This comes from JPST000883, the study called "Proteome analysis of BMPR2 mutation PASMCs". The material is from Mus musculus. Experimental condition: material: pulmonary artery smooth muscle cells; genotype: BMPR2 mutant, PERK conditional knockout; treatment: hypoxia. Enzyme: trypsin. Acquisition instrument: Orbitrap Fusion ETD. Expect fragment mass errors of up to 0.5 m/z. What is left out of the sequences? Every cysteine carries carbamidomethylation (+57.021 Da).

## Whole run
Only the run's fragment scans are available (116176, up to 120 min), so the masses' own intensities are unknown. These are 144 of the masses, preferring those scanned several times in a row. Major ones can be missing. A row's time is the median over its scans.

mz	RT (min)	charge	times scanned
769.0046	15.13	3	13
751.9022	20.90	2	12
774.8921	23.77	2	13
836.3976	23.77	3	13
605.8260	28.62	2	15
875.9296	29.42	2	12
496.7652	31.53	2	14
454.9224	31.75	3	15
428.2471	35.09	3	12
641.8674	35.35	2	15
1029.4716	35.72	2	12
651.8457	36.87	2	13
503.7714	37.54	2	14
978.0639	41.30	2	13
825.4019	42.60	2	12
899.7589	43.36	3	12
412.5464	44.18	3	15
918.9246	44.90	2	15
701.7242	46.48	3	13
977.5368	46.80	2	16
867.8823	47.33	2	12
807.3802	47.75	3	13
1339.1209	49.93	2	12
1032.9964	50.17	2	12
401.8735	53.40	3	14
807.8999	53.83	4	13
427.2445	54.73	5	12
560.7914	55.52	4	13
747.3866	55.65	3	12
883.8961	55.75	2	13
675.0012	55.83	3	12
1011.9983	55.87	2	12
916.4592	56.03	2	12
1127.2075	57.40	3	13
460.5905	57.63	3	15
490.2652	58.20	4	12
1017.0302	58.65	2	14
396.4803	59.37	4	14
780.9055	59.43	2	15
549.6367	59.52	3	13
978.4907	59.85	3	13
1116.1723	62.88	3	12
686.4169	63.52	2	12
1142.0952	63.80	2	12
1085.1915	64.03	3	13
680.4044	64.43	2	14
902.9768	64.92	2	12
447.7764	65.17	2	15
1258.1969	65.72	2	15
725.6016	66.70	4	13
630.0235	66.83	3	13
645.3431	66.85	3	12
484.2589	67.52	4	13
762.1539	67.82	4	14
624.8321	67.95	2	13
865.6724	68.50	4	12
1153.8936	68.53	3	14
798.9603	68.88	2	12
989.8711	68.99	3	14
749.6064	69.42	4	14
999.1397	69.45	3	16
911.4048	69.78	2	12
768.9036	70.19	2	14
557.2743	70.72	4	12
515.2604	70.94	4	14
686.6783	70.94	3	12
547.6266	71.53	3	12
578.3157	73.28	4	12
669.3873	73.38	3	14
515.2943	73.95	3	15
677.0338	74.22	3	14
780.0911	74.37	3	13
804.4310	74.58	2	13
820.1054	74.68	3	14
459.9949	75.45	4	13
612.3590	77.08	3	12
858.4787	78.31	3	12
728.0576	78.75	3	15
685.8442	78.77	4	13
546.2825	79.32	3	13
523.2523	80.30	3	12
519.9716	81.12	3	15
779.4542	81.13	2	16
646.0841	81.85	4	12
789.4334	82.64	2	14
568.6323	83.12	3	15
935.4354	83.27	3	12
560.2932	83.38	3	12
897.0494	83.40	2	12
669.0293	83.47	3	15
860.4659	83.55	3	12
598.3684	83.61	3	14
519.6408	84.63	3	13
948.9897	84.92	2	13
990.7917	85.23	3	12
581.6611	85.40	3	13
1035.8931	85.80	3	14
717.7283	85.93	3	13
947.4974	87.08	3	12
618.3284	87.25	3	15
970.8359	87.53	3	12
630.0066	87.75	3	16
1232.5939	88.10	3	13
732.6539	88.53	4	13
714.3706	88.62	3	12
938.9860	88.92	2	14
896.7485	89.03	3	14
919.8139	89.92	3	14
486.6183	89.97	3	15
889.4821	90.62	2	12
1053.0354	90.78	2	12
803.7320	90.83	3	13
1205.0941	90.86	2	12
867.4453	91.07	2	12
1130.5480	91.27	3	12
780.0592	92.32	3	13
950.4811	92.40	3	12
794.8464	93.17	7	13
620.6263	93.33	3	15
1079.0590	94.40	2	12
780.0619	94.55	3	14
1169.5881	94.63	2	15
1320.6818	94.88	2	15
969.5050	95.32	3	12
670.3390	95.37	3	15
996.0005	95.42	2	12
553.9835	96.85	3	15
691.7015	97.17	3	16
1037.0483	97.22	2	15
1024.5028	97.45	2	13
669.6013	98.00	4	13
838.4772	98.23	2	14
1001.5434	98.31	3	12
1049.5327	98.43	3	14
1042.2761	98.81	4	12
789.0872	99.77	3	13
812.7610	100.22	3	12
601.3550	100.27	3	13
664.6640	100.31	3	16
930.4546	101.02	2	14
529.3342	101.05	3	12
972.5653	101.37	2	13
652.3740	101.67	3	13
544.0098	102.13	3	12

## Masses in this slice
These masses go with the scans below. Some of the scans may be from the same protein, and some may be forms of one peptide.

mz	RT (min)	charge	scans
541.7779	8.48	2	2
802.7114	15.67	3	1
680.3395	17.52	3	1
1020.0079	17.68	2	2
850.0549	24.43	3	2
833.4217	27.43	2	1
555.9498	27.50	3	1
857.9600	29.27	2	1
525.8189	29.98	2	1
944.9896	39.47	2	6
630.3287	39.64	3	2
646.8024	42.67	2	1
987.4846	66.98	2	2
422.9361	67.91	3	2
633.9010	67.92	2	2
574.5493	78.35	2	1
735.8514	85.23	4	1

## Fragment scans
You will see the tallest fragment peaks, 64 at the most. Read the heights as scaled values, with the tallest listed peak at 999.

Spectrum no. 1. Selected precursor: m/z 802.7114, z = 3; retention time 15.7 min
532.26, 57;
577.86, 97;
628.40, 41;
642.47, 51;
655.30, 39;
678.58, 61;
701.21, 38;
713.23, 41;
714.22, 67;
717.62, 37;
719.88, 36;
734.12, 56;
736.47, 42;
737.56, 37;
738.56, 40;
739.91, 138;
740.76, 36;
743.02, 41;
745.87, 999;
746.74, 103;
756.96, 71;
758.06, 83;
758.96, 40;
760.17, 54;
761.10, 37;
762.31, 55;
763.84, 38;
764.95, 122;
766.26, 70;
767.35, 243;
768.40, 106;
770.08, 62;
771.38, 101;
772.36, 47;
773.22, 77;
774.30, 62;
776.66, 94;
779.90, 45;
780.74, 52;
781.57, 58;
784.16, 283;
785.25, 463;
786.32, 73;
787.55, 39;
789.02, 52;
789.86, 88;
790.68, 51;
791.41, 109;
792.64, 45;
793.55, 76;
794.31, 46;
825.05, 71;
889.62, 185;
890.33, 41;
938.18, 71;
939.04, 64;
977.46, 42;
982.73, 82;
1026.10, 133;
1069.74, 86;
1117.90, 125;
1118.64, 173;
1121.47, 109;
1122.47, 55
Likeliest peptide: GNPSSSVEDHIEYHGHKGSAAAR [99%]
From: Cell migration-inducing and hyaluronan-binding protein (Cemip, Q8BI06)
Assigned peaks:
y6 532.26
y11++ 577.86
y14++ 767.35
y16++ 889.62
y18++ 982.73
y19++ 1026.10
y20++ 1069.74
y21++ 1117.90
y21+++ 745.87
b14++ 776.66

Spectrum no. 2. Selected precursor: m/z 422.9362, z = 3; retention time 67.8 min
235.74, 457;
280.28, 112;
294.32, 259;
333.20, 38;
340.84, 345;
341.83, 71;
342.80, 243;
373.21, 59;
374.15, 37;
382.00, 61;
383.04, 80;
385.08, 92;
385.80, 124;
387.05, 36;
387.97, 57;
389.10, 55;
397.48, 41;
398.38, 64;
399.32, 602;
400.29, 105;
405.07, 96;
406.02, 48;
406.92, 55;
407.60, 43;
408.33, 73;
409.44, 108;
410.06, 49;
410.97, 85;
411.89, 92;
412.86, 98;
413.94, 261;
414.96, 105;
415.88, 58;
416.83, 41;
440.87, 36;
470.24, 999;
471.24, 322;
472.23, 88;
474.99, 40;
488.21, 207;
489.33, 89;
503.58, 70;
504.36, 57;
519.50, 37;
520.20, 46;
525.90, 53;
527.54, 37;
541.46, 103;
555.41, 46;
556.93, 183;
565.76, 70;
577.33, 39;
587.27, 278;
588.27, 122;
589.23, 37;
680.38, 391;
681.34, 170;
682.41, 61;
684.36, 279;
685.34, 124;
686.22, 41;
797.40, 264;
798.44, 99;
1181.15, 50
Likeliest peptide: IFQVVPIPVVR [99%]
From: Cell migration-inducing and hyaluronan-binding protein (Cemip, Q8BI06)
Assigned peaks:
y3 373.21
y4 470.24
y4++ 235.74
y6 680.38
y6++ 340.84
y10++ 577.33
b4 488.21
b5 587.27
b5++ 294.32
b6 684.36
b6++ 342.80
b7 797.40
b7++ 399.32
y4 isotope 471.24
b4 isotope 489.33
b5 isotope 588.27
y6 isotope 681.34
b6 isotope 685.34
b7 isotope 798.44

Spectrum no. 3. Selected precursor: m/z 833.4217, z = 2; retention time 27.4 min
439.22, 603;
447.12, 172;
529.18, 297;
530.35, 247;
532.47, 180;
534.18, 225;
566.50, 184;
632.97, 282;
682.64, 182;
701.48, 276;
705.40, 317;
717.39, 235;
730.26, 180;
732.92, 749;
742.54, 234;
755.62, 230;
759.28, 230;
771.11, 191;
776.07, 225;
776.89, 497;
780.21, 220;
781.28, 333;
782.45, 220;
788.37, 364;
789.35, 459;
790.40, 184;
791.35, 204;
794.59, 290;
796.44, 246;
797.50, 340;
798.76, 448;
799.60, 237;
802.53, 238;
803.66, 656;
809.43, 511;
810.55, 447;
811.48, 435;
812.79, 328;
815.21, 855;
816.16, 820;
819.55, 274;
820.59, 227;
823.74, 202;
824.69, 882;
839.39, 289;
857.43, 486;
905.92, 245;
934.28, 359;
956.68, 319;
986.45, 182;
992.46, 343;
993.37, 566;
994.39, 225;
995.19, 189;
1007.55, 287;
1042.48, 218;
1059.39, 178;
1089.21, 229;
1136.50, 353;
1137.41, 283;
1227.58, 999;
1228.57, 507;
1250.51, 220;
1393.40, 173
Likeliest peptide: LGTVVHSDRFDTYR [90%]
From: Cell migration-inducing and hyaluronan-binding protein (Cemip, Q8BI06)
Assigned peaks:
y3 439.22
y5 701.48
y6 857.43
y8 1059.39
y13++ 776.89
b8 809.43
b11 1227.58
y6-H2O 839.39
y8-NH3 1042.48
b8-H2O 791.35
precursor-H2O++ 824.69
b11 isotope 1228.57

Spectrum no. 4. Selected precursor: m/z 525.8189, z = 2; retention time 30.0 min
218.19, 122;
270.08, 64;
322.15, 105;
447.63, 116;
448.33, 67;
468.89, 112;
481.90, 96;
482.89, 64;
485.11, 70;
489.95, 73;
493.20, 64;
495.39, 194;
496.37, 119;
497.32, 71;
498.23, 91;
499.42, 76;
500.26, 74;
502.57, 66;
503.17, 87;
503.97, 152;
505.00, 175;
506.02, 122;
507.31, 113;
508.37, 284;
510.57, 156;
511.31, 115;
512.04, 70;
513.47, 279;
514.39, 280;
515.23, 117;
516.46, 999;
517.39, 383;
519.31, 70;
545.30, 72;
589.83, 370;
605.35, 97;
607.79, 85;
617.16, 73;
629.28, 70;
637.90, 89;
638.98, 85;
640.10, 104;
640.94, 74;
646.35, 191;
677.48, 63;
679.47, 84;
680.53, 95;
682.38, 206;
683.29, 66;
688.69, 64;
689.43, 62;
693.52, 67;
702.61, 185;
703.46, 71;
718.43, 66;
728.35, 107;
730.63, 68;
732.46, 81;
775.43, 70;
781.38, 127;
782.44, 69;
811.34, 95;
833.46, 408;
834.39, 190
Likeliest peptide: GVIVHVIDAK [99%]
From: Cell migration-inducing and hyaluronan-binding protein (Cemip, Q8BI06)
Assigned peaks:
y2 218.19
y5 545.30
y6 682.38
y7 781.38
b3 270.08
b6 605.35
b7 718.43
b8 833.46
precursor-H2O++ 516.46
y6 isotope 683.29
y7 isotope 782.44
b8 isotope 834.39

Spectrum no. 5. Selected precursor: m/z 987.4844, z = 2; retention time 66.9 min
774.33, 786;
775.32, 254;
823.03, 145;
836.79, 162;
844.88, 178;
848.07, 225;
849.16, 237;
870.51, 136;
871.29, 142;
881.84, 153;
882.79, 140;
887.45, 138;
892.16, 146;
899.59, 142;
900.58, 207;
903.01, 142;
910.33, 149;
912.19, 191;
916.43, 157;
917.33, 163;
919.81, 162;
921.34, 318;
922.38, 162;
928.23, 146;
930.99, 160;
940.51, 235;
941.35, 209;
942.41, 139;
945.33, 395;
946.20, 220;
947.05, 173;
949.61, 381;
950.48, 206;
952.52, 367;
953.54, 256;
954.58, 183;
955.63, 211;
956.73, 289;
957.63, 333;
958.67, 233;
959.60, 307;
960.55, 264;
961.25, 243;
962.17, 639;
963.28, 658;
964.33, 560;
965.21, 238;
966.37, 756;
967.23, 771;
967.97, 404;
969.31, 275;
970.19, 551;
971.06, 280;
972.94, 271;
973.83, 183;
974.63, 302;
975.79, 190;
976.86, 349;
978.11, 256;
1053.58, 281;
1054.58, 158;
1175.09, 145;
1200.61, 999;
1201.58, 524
Likeliest peptide: no confident match

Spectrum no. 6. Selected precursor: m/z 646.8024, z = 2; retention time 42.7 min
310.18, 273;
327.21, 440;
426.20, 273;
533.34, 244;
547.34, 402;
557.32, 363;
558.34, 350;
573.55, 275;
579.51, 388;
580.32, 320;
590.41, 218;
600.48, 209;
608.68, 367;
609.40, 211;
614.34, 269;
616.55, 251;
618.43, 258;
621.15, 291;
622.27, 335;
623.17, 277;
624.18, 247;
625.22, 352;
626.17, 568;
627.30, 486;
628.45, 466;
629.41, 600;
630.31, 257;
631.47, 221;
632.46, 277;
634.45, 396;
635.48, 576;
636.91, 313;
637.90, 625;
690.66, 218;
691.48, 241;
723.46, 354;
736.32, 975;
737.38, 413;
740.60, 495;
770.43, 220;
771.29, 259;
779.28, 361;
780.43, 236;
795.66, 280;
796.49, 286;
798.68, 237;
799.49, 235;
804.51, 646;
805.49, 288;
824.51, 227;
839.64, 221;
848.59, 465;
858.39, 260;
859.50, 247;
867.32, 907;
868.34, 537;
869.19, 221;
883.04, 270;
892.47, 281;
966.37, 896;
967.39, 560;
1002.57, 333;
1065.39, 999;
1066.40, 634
Likeliest peptide: NIVVMGEMEDR [99%]
From: Cell migration-inducing and hyaluronan-binding protein (Cemip, Q8BI06)
Assigned peaks:
y6 736.32
y7 867.32
y8 966.37
y9 1065.39
y9++ 533.34
b3 327.21
b4 426.20
b5 557.32
b6 614.34
b3-NH3 310.18
precursor-H2O++ 637.90
y6 isotope 737.38
y7 isotope 868.34
y8 isotope 967.39
y9 isotope 1066.40

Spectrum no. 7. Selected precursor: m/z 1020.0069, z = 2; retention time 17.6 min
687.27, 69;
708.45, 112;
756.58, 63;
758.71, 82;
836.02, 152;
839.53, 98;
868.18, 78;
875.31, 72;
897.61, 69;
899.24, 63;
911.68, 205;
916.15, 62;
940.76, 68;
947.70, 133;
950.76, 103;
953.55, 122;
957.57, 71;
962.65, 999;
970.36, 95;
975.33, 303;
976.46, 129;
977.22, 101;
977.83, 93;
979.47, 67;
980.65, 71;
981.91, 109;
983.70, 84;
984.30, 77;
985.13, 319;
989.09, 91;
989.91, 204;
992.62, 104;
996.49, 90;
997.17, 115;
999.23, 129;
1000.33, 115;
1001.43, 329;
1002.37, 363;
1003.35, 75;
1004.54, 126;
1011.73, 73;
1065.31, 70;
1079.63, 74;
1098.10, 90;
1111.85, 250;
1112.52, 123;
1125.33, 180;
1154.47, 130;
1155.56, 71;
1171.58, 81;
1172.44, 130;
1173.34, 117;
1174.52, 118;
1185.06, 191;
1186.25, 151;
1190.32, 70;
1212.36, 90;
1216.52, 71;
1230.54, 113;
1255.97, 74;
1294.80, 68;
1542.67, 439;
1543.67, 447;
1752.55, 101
Likeliest peptide: DGPVKPQSPEEEKAGSDLR [90%]
From: Zinc transporter SLC39A7 (Slc39a7, Q31125)
Assigned peaks:
y8 875.31
y9 1004.54
y11 1230.54
y14 1542.67
y15++ 836.02
y18++ 962.65
y14 isotope 1543.67

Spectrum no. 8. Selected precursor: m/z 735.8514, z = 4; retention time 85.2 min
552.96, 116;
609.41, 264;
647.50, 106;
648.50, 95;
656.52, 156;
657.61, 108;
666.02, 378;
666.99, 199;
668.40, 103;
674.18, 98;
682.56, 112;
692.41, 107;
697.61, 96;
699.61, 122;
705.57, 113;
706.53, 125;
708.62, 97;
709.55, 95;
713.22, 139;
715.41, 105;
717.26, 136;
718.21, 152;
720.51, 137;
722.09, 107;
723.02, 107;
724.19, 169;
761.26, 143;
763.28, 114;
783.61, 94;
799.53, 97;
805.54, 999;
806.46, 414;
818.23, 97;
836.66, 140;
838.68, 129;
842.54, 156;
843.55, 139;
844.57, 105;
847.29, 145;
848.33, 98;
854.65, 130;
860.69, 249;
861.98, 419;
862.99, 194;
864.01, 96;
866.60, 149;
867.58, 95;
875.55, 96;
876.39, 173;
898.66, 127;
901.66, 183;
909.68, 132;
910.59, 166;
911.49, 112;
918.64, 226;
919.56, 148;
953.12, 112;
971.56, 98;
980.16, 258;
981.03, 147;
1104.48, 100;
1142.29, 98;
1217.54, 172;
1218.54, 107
Likeliest peptide: VADSSPFASELLIPDDCFVLDNGLCGK with an M+1 precursor [90%]
From: Macrophage-capping protein (Capg, Q99LB4)
Assigned peaks:
y7 763.28
y8 876.39
y14++ 805.54
y15++ 861.98
y16++ 918.64
b11 1104.48
b12 1217.54
b13++ 666.02
b12 isotope 1218.54

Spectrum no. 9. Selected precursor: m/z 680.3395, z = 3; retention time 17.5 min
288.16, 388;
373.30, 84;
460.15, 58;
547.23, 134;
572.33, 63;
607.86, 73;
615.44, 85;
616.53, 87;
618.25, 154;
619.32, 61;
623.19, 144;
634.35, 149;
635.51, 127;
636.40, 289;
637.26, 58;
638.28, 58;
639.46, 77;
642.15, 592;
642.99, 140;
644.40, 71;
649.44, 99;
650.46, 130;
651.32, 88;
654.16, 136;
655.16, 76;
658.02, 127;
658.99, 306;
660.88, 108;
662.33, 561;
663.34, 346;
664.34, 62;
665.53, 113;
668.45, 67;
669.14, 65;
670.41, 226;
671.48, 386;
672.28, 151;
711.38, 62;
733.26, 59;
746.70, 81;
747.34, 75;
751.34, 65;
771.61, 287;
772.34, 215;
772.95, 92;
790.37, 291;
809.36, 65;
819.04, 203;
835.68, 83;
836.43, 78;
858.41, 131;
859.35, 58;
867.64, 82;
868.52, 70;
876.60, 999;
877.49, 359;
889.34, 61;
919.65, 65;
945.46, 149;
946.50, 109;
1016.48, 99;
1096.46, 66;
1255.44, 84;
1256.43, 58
Likeliest peptide: DGPVKPQSPEEEKAGSDLR [99%]
From: Zinc transporter SLC39A7 (Slc39a7, Q31125)
Assigned peaks:
y2 288.16
y5 547.23
y6 618.25
y12++ 658.99
y14++ 772.34
y15++ 835.68
y17+++ 623.19
y18+++ 642.15
b8 809.36
b13++ 711.38
b16++ 819.04
b17++ 876.60
y8-NH3 858.41
y12-H2O++ 650.46
b9-NH3 889.34
b17-H2O++ 867.64
y6 isotope 619.32
y8-NH3 isotope 859.35

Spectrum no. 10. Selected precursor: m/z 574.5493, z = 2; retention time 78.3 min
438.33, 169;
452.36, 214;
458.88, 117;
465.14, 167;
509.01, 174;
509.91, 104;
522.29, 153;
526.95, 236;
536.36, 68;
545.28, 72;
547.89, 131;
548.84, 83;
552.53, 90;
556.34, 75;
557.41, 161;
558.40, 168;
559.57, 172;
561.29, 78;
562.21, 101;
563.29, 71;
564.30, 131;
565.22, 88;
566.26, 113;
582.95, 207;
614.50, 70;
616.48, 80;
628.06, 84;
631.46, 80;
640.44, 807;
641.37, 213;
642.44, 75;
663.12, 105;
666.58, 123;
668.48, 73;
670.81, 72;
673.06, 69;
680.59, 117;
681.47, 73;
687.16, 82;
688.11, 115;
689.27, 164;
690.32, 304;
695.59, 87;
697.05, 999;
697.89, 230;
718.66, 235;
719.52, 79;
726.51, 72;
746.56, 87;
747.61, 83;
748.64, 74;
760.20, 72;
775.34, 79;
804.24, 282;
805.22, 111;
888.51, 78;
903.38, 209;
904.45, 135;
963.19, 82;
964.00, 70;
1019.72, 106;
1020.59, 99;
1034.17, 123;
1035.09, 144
Likeliest peptide: unassigned

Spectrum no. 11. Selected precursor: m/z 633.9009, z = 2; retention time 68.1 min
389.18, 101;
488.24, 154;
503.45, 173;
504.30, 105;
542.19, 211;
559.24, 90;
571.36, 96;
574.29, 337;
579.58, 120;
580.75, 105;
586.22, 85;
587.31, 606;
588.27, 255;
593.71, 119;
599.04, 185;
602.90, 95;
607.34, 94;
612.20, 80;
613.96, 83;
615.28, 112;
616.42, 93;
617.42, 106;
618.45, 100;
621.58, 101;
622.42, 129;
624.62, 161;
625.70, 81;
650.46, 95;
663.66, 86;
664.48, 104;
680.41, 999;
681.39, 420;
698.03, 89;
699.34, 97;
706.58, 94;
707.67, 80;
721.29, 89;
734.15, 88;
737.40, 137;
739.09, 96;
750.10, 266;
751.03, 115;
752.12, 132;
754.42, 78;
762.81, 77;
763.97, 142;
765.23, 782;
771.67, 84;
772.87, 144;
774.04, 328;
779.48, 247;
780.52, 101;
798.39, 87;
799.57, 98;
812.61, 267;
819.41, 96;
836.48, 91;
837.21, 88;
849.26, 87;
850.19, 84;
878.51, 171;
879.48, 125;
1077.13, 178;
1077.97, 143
Same neutral mass as scan 2, at another charge and at about the same time. The peaks in common include scan 2's b4, b5 and y6.
Likeliest peptide: IFQVVPIPVVR [90%]
From: Cell migration-inducing and hyaluronan-binding protein (Cemip, Q8BI06)
Assigned peaks:
y6 680.41
y7 779.48
y8 878.51
b3 389.18
b4 488.24
b5 587.31
b5 isotope 588.27
y6 isotope 681.39
y7 isotope 780.52

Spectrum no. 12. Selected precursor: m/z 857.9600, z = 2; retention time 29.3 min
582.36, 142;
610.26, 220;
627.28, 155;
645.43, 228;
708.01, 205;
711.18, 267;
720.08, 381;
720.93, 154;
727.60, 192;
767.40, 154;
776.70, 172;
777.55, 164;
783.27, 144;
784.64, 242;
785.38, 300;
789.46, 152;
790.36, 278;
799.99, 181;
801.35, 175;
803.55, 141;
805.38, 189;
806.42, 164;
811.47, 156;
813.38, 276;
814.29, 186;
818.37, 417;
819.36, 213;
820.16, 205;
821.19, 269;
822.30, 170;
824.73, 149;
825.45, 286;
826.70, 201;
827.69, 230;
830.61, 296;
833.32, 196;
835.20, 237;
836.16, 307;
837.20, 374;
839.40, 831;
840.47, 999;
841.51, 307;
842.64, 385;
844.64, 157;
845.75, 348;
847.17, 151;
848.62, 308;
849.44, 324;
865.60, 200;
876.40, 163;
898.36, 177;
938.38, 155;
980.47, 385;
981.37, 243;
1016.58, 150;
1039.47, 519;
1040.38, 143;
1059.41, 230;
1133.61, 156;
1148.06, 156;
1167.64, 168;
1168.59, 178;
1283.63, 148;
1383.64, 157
Likeliest peptide: YIGVDKGGTLELHGQK [99%]
From: Cell migration-inducing and hyaluronan-binding protein (Cemip, Q8BI06)
Assigned peaks:
y5 582.36
y6 711.18
y10 1039.47
y11 1167.64
y14++ 720.08
b8 790.36
b11 1133.61
b13 1383.64
precursor-H2O++ 848.62
y10 isotope 1040.38

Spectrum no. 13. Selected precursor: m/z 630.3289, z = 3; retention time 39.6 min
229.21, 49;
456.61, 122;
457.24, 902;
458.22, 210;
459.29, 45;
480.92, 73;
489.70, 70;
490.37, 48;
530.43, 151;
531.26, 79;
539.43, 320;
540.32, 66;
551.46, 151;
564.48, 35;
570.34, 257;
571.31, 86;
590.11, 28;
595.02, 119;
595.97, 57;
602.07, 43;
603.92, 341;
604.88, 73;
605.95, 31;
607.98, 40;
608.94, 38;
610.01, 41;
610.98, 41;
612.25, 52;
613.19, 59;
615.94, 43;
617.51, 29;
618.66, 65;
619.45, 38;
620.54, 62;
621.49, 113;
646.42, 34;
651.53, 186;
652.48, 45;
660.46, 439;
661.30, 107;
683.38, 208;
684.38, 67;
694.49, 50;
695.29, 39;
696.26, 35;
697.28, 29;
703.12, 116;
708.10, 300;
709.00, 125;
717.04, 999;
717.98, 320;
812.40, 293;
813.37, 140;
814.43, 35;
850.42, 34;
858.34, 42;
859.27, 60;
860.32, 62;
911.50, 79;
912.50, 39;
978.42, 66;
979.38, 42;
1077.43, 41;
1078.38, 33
Likeliest peptide: MRYSPNTQVEILPQGR [90%]
From: Macrophage-capping protein (Capg, Q99LB4)
Assigned peaks:
y4 457.24
y5 570.34
y6 683.38
y7 812.40
y8 911.50
y8++ 456.61
b7 850.42
b8 978.42
b8++ 489.70
b9 1077.43
b9++ 539.43
b10++ 603.92
b11++ 660.46
b12++ 717.04
b9-H2O++ 530.43
b10-H2O++ 595.02
b11-H2O++ 651.53
b12-H2O++ 708.10
y4 isotope 458.22
y5 isotope 571.31
y6 isotope 684.38
y7 isotope 813.37
y8 isotope 912.50
b8 isotope 979.38
b9 isotope 1078.38

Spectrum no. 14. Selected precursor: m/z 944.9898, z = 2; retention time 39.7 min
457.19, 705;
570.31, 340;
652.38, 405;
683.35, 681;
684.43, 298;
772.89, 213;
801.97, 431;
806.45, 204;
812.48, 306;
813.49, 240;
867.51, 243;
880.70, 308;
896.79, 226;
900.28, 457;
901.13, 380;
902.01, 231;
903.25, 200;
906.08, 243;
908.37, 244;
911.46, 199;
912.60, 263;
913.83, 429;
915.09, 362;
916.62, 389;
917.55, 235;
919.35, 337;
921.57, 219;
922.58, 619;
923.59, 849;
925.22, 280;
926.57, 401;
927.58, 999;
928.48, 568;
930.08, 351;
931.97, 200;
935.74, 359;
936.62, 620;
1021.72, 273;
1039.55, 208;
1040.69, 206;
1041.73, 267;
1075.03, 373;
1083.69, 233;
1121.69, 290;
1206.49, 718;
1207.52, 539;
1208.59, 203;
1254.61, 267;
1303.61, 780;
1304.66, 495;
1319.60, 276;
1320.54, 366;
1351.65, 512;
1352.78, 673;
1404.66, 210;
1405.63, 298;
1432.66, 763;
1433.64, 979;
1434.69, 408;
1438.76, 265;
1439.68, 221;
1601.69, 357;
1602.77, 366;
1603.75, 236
Same neutral mass as scan 13, in a different charge state and at about the same time. Recurring here: scan 13's y4, y5, y6, y7 and y8.
Likeliest peptide: MRYSPNTQVEILPQGR [99%]
From: Macrophage-capping protein (Capg, Q99LB4)
Assigned peaks:
y4 457.19
y5 570.31
y6 683.35
y7 812.48
y8 911.46
y9 1039.55
y11 1254.61
y12 1351.65
y13 1438.76
y14 1601.69
b10 1206.49
b11 1319.60
b12 1432.66
a12 1404.66
precursor-H2O++ 935.74
y6 isotope 684.43
b10 isotope 1207.52
y13 isotope 1439.68
y14 isotope 1602.77

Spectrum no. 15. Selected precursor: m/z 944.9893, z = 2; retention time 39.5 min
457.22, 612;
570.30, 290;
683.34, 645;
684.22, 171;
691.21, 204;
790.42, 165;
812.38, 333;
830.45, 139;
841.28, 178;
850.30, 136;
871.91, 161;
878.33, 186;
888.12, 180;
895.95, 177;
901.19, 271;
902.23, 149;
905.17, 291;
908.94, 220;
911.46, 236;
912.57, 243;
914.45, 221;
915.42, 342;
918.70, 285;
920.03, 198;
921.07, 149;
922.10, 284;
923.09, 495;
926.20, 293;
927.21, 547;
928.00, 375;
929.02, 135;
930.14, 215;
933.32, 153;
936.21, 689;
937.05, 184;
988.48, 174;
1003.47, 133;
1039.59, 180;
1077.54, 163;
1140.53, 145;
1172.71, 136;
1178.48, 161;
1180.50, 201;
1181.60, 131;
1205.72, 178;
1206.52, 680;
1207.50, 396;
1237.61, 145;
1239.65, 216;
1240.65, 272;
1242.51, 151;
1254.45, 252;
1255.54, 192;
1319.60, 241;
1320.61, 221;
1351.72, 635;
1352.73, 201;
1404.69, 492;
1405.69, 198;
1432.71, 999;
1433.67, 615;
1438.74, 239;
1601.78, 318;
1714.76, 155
Same neutral mass as scan 13, in a different charge state and at about the same time. The peaks in common include scan 13's b7, b9, y4, y5, y6, y7 and y8.
Likeliest peptide: MRYSPNTQVEILPQGR [99%]
From: Macrophage-capping protein (Capg, Q99LB4)
Assigned peaks:
y4 457.22
y5 570.30
y6 683.34
y7 812.38
y8 911.46
y9 1039.59
y10 1140.53
y12 1351.72
y13 1438.74
y14 1601.78
b7 850.30
b9 1077.54
b10 1206.52
b11 1319.60
b12 1432.71
b15 1714.76
y11-NH3 1237.61
a10 1178.48
precursor-H2O++ 936.21
y6 isotope 684.22
b10 isotope 1207.50
b11 isotope 1320.61
y12 isotope 1352.73
b12 isotope 1433.67

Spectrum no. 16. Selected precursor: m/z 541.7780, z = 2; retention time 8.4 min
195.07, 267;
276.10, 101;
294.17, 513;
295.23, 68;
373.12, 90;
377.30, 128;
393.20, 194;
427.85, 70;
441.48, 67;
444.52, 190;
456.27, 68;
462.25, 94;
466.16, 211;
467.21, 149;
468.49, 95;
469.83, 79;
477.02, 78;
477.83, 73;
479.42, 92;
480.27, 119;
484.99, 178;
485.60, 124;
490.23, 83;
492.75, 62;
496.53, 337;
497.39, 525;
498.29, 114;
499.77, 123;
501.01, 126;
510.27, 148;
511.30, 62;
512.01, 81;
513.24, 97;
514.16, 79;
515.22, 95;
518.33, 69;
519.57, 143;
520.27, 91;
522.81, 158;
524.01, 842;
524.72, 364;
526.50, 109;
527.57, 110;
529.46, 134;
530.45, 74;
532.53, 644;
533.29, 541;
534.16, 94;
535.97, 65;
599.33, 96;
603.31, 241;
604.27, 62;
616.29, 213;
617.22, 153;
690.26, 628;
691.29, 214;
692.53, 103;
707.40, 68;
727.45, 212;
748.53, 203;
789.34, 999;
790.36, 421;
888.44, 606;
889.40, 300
Likeliest peptide: GHVVSHGSFR [99%]
From: Cell migration-inducing and hyaluronan-binding protein (Cemip, Q8BI06)
Assigned peaks:
y4 466.16
y5 603.31
y6 690.26
y7 789.34
y8 888.44
y9++ 513.24
b2 195.07
b3 294.17
b4 393.20
b5 480.27
b3-H2O 276.10
b5-H2O 462.25
b6-H2O 599.33
precursor-H2O++ 532.53
y5 isotope 604.27
y6 isotope 691.29
y7 isotope 790.36
y8 isotope 889.40

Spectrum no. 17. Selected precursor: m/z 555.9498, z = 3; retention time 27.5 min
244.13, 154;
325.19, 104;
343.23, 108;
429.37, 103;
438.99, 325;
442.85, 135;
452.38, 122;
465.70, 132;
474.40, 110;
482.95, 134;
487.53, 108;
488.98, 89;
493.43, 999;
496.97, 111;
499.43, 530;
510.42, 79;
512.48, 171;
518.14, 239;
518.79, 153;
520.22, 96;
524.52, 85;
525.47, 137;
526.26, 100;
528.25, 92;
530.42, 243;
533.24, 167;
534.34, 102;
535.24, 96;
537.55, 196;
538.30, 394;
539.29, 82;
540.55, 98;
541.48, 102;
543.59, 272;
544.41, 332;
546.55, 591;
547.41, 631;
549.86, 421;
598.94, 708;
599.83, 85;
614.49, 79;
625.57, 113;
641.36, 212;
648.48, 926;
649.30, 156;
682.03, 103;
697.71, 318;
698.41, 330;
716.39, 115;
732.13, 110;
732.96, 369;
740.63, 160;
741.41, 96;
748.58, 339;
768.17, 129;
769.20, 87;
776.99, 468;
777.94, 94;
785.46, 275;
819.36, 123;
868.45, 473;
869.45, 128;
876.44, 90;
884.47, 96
Likeliest peptide: LGTVVHSDRFDTYR [99%]
From: Cell migration-inducing and hyaluronan-binding protein (Cemip, Q8BI06)
Assigned peaks:
y3 438.99
y6++ 429.37
y8++ 530.42
y9++ 598.94
y10++ 648.48
y11++ 697.71
y12++ 748.58
y12+++ 499.43
y13++ 776.99
b11++ 614.49
b5-H2O 452.38
a3 244.13
precursor-H2O+++ 549.86

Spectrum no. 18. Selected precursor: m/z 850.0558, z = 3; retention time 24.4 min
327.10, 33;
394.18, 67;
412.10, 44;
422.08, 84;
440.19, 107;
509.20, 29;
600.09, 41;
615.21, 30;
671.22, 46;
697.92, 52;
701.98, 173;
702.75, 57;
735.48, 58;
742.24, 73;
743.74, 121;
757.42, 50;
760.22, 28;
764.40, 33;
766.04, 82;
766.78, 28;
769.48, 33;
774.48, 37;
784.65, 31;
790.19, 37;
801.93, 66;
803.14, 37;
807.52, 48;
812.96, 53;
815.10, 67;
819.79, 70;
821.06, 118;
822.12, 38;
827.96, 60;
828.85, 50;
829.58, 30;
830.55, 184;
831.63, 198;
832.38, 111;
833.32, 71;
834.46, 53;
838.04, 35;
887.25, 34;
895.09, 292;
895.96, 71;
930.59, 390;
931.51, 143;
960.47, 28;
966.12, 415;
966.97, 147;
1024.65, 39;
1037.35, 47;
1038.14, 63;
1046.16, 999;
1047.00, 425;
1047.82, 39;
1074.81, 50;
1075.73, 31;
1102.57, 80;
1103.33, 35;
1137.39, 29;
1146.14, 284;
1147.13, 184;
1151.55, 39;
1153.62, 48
Likeliest peptide: EQSICAAEEQPTEDGQSDANKIK [90%]
From: Translocation protein SEC63 homolog (Sec63, Q8VHE0)
Assigned peaks:
y9 960.47
y13++ 701.98
y14++ 766.04
y15++ 830.55
y16++ 895.09
y17++ 930.59
y18++ 966.12
y19++ 1046.16
y20++ 1102.57
y21++ 1146.14
b7 760.22
b3-H2O 327.10
b4-H2O 440.19

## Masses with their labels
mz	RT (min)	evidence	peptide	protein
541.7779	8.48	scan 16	GHVVSHGSFR	Cemip
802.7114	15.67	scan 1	GNPSSSVEDHIEYHGHKGSAAAR	Cemip
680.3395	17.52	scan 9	DGPVKPQSPEEEKAGSDLR	Slc39a7
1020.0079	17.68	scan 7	DGPVKPQSPEEEKAGSDLR	Slc39a7
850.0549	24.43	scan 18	EQSICAAEEQPTEDGQSDANKIK	Sec63
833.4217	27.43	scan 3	LGTVVHSDRFDTYR	Cemip
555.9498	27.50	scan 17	LGTVVHSDRFDTYR	Cemip
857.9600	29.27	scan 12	YIGVDKGGTLELHGQK	Cemip
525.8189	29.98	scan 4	GVIVHVIDAK	Cemip
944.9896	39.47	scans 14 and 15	MRYSPNTQVEILPQGR	Capg
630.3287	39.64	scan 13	MRYSPNTQVEILPQGR	Capg
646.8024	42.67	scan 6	NIVVMGEMEDR	Cemip
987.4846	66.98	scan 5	unlabelled	-
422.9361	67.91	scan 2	IFQVVPIPVVR	Cemip
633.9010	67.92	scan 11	IFQVVPIPVVR	Cemip
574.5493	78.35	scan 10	unlabelled	-
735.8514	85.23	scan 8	VADSSPFASELLIPDDCFVLDNGLCGK with an M+1 precursor	Capg

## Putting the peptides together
- Scans 1, 2, 3, 4, 6, 11, 12, 16 and 17: 7 peptides of Cell migration-inducing and hyaluronan-binding protein (Cemip, Q8BI06). These scans cover residues 142-157, 188-211, 276-298, 497-507, 1256-1265 and 1347-1357 of its 1361 residues.
- Scans 8, 13, 14 and 15: 2 peptides of Macrophage-capping protein (Capg, Q99LB4). These scans cover residues 267-293 and 321-336 of its 349 residues.